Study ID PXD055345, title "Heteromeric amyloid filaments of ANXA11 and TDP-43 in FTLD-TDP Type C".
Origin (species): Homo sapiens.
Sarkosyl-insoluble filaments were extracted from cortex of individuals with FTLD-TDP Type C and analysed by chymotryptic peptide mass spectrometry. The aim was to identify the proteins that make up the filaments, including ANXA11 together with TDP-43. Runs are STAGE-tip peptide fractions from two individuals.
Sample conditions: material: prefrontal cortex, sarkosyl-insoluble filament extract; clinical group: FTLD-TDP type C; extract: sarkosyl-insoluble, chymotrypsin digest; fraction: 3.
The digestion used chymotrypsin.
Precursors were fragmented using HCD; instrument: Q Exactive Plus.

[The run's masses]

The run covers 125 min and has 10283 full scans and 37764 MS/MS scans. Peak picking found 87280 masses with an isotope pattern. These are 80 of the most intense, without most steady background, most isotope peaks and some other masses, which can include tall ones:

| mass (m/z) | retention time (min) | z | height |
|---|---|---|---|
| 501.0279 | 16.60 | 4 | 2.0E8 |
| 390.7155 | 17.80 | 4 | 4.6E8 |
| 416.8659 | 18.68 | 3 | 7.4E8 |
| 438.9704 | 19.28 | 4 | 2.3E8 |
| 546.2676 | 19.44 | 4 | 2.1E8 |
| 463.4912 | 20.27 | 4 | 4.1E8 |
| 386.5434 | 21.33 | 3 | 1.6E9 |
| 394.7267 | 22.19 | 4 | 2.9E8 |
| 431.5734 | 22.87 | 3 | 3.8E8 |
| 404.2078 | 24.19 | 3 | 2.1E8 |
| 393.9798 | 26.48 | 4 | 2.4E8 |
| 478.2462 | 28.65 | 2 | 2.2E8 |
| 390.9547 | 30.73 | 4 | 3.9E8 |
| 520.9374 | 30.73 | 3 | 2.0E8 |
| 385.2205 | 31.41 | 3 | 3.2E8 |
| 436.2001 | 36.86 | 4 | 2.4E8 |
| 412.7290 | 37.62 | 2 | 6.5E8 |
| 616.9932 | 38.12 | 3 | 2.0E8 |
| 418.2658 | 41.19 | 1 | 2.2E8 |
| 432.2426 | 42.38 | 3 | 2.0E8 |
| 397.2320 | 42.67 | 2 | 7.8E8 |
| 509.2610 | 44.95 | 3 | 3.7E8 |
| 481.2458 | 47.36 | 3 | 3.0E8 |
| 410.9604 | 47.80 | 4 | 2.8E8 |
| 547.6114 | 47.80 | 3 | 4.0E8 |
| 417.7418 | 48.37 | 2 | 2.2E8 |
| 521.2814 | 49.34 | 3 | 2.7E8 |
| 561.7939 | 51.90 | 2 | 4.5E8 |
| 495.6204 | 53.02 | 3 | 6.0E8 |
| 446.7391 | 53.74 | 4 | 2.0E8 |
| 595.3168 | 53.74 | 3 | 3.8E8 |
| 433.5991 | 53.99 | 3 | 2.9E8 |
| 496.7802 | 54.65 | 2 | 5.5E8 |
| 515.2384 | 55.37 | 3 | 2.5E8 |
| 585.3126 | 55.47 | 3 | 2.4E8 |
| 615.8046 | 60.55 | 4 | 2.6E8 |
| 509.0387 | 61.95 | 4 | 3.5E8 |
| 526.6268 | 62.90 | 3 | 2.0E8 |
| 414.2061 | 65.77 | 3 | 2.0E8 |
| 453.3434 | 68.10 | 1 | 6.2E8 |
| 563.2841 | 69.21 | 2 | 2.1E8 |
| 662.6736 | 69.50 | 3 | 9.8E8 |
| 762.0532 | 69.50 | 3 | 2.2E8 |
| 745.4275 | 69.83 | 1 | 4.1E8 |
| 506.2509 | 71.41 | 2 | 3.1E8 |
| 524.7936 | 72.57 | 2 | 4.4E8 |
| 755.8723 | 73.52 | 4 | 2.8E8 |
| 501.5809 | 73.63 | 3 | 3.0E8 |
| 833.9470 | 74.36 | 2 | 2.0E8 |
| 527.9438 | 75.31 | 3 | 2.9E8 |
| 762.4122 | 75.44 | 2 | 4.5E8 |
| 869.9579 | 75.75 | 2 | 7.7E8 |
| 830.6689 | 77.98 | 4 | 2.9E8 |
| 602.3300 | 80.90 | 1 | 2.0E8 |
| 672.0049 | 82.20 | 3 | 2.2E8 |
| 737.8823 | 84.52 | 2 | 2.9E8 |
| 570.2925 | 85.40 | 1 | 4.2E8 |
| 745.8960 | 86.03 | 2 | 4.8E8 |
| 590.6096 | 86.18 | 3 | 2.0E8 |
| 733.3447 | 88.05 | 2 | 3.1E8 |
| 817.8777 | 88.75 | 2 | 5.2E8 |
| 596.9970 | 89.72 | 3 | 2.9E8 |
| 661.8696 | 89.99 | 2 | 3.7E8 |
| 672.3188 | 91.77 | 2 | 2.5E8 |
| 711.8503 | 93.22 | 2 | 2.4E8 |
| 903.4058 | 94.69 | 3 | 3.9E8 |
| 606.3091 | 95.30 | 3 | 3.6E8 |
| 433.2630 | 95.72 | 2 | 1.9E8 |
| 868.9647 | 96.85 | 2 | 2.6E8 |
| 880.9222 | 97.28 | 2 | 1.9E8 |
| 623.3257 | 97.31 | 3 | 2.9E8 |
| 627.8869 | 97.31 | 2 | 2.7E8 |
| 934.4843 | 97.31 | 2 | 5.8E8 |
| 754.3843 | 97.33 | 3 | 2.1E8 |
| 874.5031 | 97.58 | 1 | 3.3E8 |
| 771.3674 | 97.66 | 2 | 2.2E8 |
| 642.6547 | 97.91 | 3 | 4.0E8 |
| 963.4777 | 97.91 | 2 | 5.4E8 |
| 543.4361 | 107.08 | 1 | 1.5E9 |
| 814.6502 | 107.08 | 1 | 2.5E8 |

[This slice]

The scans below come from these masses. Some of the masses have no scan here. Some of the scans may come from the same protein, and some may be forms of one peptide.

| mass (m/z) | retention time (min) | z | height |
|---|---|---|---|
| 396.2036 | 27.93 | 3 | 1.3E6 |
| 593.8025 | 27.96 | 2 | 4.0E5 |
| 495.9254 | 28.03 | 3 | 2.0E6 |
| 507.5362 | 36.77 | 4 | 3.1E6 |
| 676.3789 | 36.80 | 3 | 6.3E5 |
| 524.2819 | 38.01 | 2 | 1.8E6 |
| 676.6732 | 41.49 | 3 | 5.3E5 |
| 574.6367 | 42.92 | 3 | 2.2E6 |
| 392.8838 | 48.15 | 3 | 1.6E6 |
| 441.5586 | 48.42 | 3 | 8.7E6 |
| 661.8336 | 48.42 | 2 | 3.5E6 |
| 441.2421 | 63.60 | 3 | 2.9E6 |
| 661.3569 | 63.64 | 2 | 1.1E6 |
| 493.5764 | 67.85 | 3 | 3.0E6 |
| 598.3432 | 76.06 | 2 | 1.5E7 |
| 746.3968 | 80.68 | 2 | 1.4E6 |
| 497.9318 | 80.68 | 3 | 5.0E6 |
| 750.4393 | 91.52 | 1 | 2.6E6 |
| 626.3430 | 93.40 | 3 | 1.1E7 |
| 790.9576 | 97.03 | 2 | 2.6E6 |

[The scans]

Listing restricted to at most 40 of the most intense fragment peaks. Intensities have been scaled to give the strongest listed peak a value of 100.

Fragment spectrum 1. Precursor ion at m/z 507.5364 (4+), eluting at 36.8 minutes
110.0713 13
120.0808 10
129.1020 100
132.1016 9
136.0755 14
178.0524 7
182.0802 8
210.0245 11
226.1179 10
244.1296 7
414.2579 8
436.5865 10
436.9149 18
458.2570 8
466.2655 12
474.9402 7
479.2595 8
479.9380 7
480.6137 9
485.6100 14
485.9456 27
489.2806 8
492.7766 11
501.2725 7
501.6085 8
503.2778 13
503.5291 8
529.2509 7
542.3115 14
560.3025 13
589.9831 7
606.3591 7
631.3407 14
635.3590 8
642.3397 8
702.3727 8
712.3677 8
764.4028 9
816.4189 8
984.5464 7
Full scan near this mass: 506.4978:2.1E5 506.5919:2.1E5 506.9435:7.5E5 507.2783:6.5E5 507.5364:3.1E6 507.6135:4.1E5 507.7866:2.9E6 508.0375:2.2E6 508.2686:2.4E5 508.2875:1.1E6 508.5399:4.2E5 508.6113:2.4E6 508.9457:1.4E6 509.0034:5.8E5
Assignment: RIKSQELEVKNAAANDKL
Assignment confidence: 90%
Marked peaks:
mz,ion
132.10,y1
466.27,b12(3+)
492.78,b8(2+)
503.28,precursor-17(4+)
503.53,precursor-17(4+) 13C
542.31,b9(2+)
560.30,y5
589.98,b16(3+)
606.36,b10(2+)
631.34,y6
702.37,y7
816.42,y8
984.55,b8

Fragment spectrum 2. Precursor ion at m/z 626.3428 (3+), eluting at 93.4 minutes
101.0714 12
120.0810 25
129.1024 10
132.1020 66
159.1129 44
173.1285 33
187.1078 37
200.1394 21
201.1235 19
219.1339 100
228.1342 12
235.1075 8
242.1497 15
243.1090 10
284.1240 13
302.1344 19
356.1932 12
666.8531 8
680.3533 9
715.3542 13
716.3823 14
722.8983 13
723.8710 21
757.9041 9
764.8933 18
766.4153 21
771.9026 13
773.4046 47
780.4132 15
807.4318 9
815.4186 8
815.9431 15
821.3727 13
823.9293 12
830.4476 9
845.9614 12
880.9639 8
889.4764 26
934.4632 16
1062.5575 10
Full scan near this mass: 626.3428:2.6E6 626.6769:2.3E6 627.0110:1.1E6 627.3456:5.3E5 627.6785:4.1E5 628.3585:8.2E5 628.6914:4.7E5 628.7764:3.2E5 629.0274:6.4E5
Assignment: VSDFSERIKQLQNISL
Assignment confidence: 99%
Marked peaks:
mz,ion
101.07,immonium Q
120.08,immonium F
132.10,y1
159.11,a2
187.11,b2
200.14,NI-28 internal
201.12,y2-18
219.13,y2
228.13,NI internal
235.11,FS internal
242.15,QL internal
243.11,QN internal
284.12,b3-18
302.13,b3
356.19,LQN internal
716.38,b12(2+)
764.89,b13-17(2+)
773.40,b13(2+)
821.37,b7
845.96,y14(2+)
880.96,y15-17(2+)
889.48,y15(2+)
934.46,b8
1062.56,b9

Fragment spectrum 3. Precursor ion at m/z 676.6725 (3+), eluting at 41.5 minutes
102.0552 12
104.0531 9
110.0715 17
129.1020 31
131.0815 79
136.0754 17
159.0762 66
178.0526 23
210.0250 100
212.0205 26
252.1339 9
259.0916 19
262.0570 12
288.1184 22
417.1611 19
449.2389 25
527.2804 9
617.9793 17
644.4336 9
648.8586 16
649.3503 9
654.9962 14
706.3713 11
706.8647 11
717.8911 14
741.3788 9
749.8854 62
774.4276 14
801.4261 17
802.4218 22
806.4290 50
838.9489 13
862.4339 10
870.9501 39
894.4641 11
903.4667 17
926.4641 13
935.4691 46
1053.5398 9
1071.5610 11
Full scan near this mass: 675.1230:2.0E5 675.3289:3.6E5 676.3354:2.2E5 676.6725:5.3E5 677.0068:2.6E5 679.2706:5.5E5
Assignment: SAEEISDAIREKM(+15.99)KKNY
Assignment confidence: 90%
Marked peaks:
mz,ion
102.06,immonium E
104.05,immonium M
131.08,a2
136.08,immonium Y
159.08,b2
259.09,EE internal
288.12,b3
417.16,b4
648.86,y10(2+)
706.37,y11(2+)
717.89,y12-64(2+)
741.38,y12-17(2+)
749.89,y12(2+)
774.43,y13-64(2+)
806.43,y13(2+)
838.95,y14-64(2+)
862.43,y14-17(2+)
870.95,y14(2+)
903.47,y15-64(2+)
926.46,y15-18(2+)
935.47,y15(2+)

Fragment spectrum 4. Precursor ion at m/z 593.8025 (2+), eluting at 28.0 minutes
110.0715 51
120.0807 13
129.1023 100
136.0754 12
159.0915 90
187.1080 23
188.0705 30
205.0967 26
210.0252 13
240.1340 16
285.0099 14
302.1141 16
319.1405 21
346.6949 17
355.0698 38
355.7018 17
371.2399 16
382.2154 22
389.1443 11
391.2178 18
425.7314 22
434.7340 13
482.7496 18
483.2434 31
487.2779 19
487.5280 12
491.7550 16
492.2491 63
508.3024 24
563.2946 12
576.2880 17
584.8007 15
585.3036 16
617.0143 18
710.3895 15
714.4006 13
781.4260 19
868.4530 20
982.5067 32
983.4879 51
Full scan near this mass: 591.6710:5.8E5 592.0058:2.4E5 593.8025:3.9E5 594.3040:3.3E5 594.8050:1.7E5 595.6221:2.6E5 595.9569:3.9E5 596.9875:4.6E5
Assignment: RTLHTTASNW
Assignment confidence: 99%
Marked peaks:
mz,ion
110.07,immonium H
159.09,immonium W
205.10,y1
302.11,y2-17
319.14,y2
346.69,b6-18(2+)
355.70,b6(2+)
371.24,b3
382.22,b7-18(2+)
389.14,y3-17
391.22,b7(2+)
425.73,b8-18(2+)
434.73,b8(2+)
482.75,b9-18(2+)
483.24,b9-17(2+)
491.76,b9(2+)
508.30,b4
584.80,precursor-18(2+)
585.30,precursor-18(2+) 13C
710.39,b6
781.43,b7
868.45,b8
982.51,b9

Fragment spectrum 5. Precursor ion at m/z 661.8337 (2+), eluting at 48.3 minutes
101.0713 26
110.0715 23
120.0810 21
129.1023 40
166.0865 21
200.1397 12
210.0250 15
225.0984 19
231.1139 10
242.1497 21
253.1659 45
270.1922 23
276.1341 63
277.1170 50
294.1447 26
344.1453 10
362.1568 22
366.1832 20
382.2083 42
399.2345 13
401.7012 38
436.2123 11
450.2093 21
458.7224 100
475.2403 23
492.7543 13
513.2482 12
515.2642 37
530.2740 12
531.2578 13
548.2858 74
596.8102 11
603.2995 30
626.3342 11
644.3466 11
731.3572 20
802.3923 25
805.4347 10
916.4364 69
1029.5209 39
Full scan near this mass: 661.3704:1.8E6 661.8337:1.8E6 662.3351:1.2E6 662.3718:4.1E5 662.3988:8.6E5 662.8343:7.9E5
Assignment: SHHLQQANIQF
Assignment confidence: 99%
Marked peaks:
mz,ion
101.07,immonium Q
110.07,immonium H
120.08,immonium F
166.09,y1
225.10,b2
242.15,LQ internal
276.13,y2-18
277.12,y2-17
294.14,y2
344.15,b3-18
362.16,b3
366.18,b6(2+)
401.70,b7(2+)
450.21,b8-17(2+)
458.72,b8(2+)
475.24,b4
515.26,b9(2+)
603.30,b5
731.36,b6
802.39,b7
916.44,b8
1029.52,b9

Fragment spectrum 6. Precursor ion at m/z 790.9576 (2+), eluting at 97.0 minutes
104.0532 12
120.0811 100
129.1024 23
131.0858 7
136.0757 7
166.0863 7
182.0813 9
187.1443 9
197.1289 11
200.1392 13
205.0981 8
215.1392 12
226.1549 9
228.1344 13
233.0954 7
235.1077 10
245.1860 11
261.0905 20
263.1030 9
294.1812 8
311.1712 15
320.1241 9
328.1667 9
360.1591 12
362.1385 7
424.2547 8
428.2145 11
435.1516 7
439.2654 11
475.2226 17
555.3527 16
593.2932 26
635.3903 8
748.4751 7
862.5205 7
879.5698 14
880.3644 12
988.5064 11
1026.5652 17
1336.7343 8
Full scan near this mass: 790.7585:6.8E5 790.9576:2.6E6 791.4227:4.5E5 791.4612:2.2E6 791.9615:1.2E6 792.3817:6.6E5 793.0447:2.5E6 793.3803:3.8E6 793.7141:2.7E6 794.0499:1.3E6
Assignment: LTMEINPKVPVNLL
Assignment confidence: 90%
Marked peaks:
mz,ion
104.05,immonium M
187.14,a2
197.13,b2-18
215.14,b2
245.19,y2
311.17,PVN internal
328.17,b3-18
362.14,TME internal
424.25,PVNL internal
439.27,NPKV internal
475.22,b4
555.35,y5
635.39,PKVPVN internal
879.57,y8
1026.57,b9
1336.73,b12

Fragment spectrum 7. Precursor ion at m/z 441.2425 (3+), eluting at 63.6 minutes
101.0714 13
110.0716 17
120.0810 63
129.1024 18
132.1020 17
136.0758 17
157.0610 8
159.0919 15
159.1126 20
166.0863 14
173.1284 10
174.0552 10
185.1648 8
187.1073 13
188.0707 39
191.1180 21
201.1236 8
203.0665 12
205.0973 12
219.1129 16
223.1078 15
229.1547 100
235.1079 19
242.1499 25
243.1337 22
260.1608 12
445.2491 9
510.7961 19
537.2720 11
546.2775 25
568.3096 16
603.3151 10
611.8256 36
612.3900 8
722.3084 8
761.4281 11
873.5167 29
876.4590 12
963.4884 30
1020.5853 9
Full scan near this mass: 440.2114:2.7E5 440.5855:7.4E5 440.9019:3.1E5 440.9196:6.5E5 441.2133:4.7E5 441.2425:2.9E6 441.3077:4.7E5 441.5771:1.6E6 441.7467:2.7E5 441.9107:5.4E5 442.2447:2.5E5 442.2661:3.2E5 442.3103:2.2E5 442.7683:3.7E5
Relative to scan 2, this peptide measures about 555.30 Da lighter. The peaks in common include scan 2's b2 and y1. Moved by the same mass, divided by the ion's charge: that scan's y14(2+) to 568.31 (y9(2+) here), y15(2+) to 611.83 (y10(2+) here).
Assignment: VSDFSERIKQL
Assignment confidence: 99%
Marked peaks:
mz,ion
101.07,immonium Q
120.08,immonium F
132.10,y1
159.11,a2
187.11,b2
242.15,y2-18
243.13,y2-17
260.16,y2
510.80,y8(2+)
568.31,y9(2+)
603.32,y10-17(2+)
611.83,y10(2+)
873.52,y7
1020.59,y8

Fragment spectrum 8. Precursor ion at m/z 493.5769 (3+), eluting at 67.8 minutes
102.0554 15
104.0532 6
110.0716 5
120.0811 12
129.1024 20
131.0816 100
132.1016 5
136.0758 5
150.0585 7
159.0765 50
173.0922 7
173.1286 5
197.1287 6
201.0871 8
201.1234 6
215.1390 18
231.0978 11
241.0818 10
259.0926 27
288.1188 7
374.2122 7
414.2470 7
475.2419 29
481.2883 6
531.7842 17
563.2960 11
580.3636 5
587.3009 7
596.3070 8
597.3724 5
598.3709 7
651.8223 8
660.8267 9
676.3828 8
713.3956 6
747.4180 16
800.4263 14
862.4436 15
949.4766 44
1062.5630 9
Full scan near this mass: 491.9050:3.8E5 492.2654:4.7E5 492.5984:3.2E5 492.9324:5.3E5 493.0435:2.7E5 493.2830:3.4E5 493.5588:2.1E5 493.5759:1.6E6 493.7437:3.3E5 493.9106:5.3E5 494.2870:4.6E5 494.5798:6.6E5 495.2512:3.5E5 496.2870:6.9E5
Against scan 3, the neutral mass is about 549.29 Da lighter. The peaks in common include that scan's b2 and b3. Moved by the same mass, divided by the ion's charge: that scan's y10(2+) to 374.21 (y6(2+) here), y12(2+) to 475.24 (y8(2+) here), y13(2+) to 531.78 (y9(2+) here), y14(2+) to 596.31 (y10(2+) here), y15(2+) to 660.83 (y11(2+) here).
Assignment: SAEEISDAIREKM
Assignment confidence: 99%
Marked peaks:
mz,ion
102.06,immonium E
104.05,immonium M
131.08,a2
150.06,y1
159.08,b2
173.09,AE-28 internal
173.13,IS-28 internal
201.09,AE internal
201.12,IS internal
231.10,EE-28 internal
241.08,EE-18 internal
259.09,EE internal
288.12,b3
374.21,y6(2+)
414.25,REK internal
475.24,y8(2+)
531.78,y9(2+)
563.30,y4
587.30,y10-18(2+)
596.31,y10(2+)
651.82,y11-18(2+)
660.83,y11(2+)
676.38,y5
747.42,y6
862.44,y7
949.48,y8
1062.56,y9

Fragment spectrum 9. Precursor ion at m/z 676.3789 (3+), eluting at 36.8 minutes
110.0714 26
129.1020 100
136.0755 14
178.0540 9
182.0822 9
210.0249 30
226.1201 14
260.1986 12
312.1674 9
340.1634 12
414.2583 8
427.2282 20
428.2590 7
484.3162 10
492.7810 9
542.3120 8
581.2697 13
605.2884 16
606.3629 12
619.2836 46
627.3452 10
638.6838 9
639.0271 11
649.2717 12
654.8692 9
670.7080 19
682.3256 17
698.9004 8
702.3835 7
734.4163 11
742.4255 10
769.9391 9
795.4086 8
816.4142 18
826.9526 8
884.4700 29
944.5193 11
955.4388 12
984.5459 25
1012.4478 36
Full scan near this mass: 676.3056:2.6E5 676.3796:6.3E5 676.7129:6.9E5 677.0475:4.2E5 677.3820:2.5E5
The same neutral mass as scan 1, in a different charge state and at about the same time. Shared peaks include scan 1's b8, b8(2+), b9(2+), b10(2+), y7 and y8.
Assignment: RIKSQELEVKNAAANDKL
Assignment confidence: 99%
Marked peaks:
mz,ion
260.20,y2
428.26,b7(2+)
492.78,b8(2+)
542.31,b9(2+)
606.36,b10(2+)
654.87,b11-17(2+)
670.71,precursor-17(3+)
698.90,b12(2+)
702.38,y7
734.42,b13(2+)
742.43,b6
769.94,b14(2+)
816.41,y8
826.95,b15(2+)
884.47,b16(2+)
944.52,y9
984.55,b8

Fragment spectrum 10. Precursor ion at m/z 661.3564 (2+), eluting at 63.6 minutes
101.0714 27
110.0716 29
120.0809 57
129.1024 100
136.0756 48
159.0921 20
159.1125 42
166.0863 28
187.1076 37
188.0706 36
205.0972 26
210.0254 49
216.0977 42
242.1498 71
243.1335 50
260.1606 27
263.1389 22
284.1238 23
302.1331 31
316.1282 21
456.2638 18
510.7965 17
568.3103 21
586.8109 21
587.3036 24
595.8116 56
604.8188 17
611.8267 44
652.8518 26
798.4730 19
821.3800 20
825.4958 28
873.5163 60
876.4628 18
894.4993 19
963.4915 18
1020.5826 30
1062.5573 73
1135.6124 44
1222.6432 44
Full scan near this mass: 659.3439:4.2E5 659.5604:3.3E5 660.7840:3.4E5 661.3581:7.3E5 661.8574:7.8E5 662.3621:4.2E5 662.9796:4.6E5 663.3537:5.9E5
The same neutral mass as scan 7, in a different charge state and at about the same time. Recurring here: that scan's b2, y2, y7, y8, y8(2+), y9(2+) and y10(2+).
Assignment: VSDFSERIKQL
Assignment confidence: 99%
Marked peaks:
mz,ion
101.07,immonium Q
120.08,immonium F
159.11,a2
187.11,b2
242.15,y2-18
243.13,y2-17
260.16,y2
284.12,b3-18
302.13,b3
510.80,y8(2+)
568.31,y9(2+)
586.81,b10-18(2+)
587.30,b10-17(2+)
595.81,b10(2+)
611.83,y10(2+)
652.85,precursor-17(2+)
821.38,b7
873.52,y7
1020.58,y8
1062.56,b9
1135.61,y9
1222.64,y10

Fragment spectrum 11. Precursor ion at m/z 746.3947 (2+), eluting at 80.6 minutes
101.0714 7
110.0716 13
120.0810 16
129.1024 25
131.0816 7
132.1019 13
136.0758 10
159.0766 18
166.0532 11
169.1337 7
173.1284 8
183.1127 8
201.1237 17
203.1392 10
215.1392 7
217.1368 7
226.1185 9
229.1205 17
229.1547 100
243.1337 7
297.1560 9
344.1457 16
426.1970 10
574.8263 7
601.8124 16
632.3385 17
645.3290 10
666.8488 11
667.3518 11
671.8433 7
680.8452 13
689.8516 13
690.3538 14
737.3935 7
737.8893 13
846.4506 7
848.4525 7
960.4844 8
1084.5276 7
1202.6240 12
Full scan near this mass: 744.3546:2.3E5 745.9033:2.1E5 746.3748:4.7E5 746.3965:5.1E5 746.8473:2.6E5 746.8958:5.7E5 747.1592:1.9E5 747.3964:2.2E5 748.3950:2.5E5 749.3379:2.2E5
Assignment: LDDAFRKNLESAL
Assignment confidence: 99%
Marked peaks:
mz,ion
120.08,immonium F
131.08,SA-28 internal
132.10,y1
159.08,SA internal
201.12,a2
203.14,y2
215.14,LE-28 internal
229.12,b2
243.13,LE internal
344.15,b3
574.83,y10(2+)
601.81,b10(2+)
632.34,y11(2+)
645.33,b11(2+)
671.84,b12-18(2+)
680.85,b12(2+)
689.85,y12(2+)
690.35,y12(2+) 13C
737.39,precursor-18(2+)
846.45,b7
960.48,b8
1202.62,b10

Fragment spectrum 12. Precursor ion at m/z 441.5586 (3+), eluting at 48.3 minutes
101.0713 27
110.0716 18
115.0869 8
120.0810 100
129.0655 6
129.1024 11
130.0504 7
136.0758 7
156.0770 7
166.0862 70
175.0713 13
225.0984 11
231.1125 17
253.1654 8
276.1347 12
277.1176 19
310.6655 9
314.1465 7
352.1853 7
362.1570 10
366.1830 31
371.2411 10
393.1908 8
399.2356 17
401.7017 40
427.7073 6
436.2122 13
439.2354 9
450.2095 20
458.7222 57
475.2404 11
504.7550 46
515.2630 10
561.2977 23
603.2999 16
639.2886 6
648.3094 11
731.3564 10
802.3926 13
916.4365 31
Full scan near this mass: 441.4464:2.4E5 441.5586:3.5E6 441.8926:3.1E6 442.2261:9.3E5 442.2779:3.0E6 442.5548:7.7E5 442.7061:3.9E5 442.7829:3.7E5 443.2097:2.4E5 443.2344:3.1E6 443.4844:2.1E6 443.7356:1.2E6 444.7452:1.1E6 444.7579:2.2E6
Same neutral mass as scan 5, in a different charge state and at about the same time. Recurring here: that scan's b6, b6(2+), b7, b7(2+), b8, b8(2+), b9(2+) and y1.
Assignment: SHHLQQANIQF
Assignment confidence: 99%
Marked peaks:
mz,ion
101.07,immonium Q
110.07,immonium H
120.08,immonium F
166.09,y1
225.10,b2
276.13,y2-18
277.12,y2-17
314.15,QAN internal
362.16,b3
366.18,b6(2+)
393.19,b7-17(2+)
401.70,b7(2+)
450.21,b8-17(2+)
458.72,b8(2+)
475.24,b4
515.26,b9(2+)
603.30,b5
731.36,b6
802.39,b7
916.44,b8

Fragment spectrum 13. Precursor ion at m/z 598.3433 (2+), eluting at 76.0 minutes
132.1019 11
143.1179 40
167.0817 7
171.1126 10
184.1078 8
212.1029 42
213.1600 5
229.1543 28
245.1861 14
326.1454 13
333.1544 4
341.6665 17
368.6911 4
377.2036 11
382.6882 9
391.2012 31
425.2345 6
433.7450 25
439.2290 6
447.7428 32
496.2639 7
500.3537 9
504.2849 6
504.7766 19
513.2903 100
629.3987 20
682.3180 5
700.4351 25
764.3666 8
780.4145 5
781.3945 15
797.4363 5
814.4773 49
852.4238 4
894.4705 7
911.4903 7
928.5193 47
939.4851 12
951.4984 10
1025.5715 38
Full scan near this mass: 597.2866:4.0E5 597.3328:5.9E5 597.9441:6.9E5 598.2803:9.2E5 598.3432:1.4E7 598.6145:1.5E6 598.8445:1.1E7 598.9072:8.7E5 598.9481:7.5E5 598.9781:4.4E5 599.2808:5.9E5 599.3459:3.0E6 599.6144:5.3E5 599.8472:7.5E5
Assignment: GLPNNAERVLL
Assignment confidence: 99%
Marked peaks:
mz,ion
132.10,y1
143.12,a2
171.11,b2
184.11,PN-28 internal
212.10,PN internal
213.16,VL internal
245.19,y2
326.15,PNN internal
439.23,LPNN internal
500.35,y4
504.28,y9-18(2+)
504.78,y9-17(2+)
513.29,y9(2+)
629.40,y5
700.44,y6
814.48,y7
852.42,b8
911.49,y8-17
928.52,y8
951.50,b9
1025.57,y9

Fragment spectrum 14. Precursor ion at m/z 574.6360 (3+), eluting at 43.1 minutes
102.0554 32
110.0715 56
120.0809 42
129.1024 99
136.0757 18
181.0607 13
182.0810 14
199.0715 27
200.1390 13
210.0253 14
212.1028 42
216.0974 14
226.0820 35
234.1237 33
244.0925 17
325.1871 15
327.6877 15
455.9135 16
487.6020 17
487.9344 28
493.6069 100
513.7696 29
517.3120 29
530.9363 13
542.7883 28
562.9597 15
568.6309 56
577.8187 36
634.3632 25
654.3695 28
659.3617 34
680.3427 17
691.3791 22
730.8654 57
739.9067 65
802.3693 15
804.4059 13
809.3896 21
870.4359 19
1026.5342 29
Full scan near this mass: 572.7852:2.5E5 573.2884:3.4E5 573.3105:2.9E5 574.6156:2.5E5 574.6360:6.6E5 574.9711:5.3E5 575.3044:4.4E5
Assignment: ENPNLKGVTDHTQRL
Assignment confidence: 99%
Marked peaks:
mz,ion
102.06,a1
110.07,immonium H
212.10,NP internal
216.10,a2
226.08,b2-18
244.09,b2
325.19,PNL internal
327.69,y5(2+)
493.61,y13(3+)
513.77,y9(2+)
517.31,y4
568.63,precursor-18(3+)
577.82,y10(2+)
634.36,y11(2+)
654.37,y5
691.38,y12(2+)
739.91,y13(2+)
870.44,y7
1026.53,y9

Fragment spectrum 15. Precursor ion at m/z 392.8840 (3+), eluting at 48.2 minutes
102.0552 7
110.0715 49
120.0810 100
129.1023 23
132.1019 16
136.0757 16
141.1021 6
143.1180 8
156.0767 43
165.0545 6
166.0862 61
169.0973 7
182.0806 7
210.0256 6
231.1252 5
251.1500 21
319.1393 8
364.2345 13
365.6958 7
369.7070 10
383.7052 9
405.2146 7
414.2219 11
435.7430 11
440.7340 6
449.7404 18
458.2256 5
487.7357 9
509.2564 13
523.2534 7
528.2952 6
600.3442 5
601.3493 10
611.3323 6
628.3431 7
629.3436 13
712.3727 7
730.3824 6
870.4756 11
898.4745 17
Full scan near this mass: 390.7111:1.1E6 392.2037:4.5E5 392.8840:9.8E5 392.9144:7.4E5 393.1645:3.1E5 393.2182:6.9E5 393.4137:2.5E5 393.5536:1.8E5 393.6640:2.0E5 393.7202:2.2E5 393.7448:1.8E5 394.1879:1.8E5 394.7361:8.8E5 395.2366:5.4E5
Assignment: KDRAATSPALF
Assignment confidence: 90%
Marked peaks:
mz,ion
120.08,immonium F
166.09,y1
365.70,b7(2+)
405.21,b8-18(2+)
414.22,b8(2+)
440.73,b9-18(2+)
449.74,b9(2+)
712.37,b7-18
730.38,b7
870.48,a9
898.47,b9

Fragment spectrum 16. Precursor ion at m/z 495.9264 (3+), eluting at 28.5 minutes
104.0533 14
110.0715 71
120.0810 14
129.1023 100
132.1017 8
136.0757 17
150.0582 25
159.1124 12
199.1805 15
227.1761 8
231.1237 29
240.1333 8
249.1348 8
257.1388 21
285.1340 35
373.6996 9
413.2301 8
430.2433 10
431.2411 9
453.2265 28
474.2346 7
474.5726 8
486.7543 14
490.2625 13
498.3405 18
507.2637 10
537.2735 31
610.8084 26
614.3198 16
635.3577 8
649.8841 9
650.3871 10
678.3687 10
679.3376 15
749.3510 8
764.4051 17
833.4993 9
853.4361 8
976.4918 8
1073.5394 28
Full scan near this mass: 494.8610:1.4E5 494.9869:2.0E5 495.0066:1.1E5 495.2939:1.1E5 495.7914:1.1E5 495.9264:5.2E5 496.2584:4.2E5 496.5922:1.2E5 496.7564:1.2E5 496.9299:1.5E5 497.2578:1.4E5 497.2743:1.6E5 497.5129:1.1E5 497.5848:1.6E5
Assignment: KHFPNIDREKAM
Assignment confidence: 99%
Marked peaks:
mz,ion
104.05,immonium M
110.07,immonium H
120.08,immonium F
150.06,y1
249.13,b2-17
413.23,b3
453.23,y11(3+)
537.27,y9(2+)
610.81,y10(2+)
679.34,y11(2+)
976.49,y8
1073.54,y9

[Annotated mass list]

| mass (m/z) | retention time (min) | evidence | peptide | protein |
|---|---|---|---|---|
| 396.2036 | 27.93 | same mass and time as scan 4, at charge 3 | RTLHTTASNW | DYNC1H1 |
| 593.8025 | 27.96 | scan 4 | RTLHTTASNW | DYNC1H1 |
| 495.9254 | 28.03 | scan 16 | KHFPNIDREKAM | DYNC1H1 |
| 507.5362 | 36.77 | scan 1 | RIKSQELEVKNAAANDKL | DYNC1H1 |
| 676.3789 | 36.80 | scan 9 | RIKSQELEVKNAAANDKL | DYNC1H1 |
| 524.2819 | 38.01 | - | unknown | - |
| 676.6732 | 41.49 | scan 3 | SAEEISDAIREKM(+15.99)KKNY | DYNC1H1 |
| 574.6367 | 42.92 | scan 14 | ENPNLKGVTDHTQRL | DYNC1H1 |
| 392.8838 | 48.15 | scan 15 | KDRAATSPALF | DYNC1H1 |
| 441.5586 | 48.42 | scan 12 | SHHLQQANIQF | DYNC1H1 |
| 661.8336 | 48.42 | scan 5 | SHHLQQANIQF | DYNC1H1 |
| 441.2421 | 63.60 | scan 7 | VSDFSERIKQL | DYNC1H1 |
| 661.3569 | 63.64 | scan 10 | VSDFSERIKQL | DYNC1H1 |
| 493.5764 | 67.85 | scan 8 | SAEEISDAIREKM | DYNC1H1 |
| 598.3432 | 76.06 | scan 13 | GLPNNAERVLL | DYNC1H1 |
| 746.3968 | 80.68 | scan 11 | LDDAFRKNLESAL | DYNC1H1 |
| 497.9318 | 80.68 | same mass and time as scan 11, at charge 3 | LDDAFRKNLESAL | DYNC1H1 |
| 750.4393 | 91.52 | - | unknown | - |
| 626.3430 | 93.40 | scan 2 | VSDFSERIKQLQNISL | DYNC1H1 |
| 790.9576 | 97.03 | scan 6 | LTMEINPKVPVNLL | DYNC1H1 |

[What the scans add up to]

- Scans 1, 2, 3, 4, 5, 6, 7, 8, 9, 10, 11, 12, 13, 14, 15 and 16: 13 peptides of Cytoplasmic dynein 1 heavy chain 1 (DYNC1H1, Q14204). These scans cover residues 2856-2867, 3076-3086, 3223-3240, 3355-3371, 3533-3543, 3615-3627, 3842-3856, 4126-4139, 4322-4332, 4378-4387 and 4479-4494 of its 4646 residues.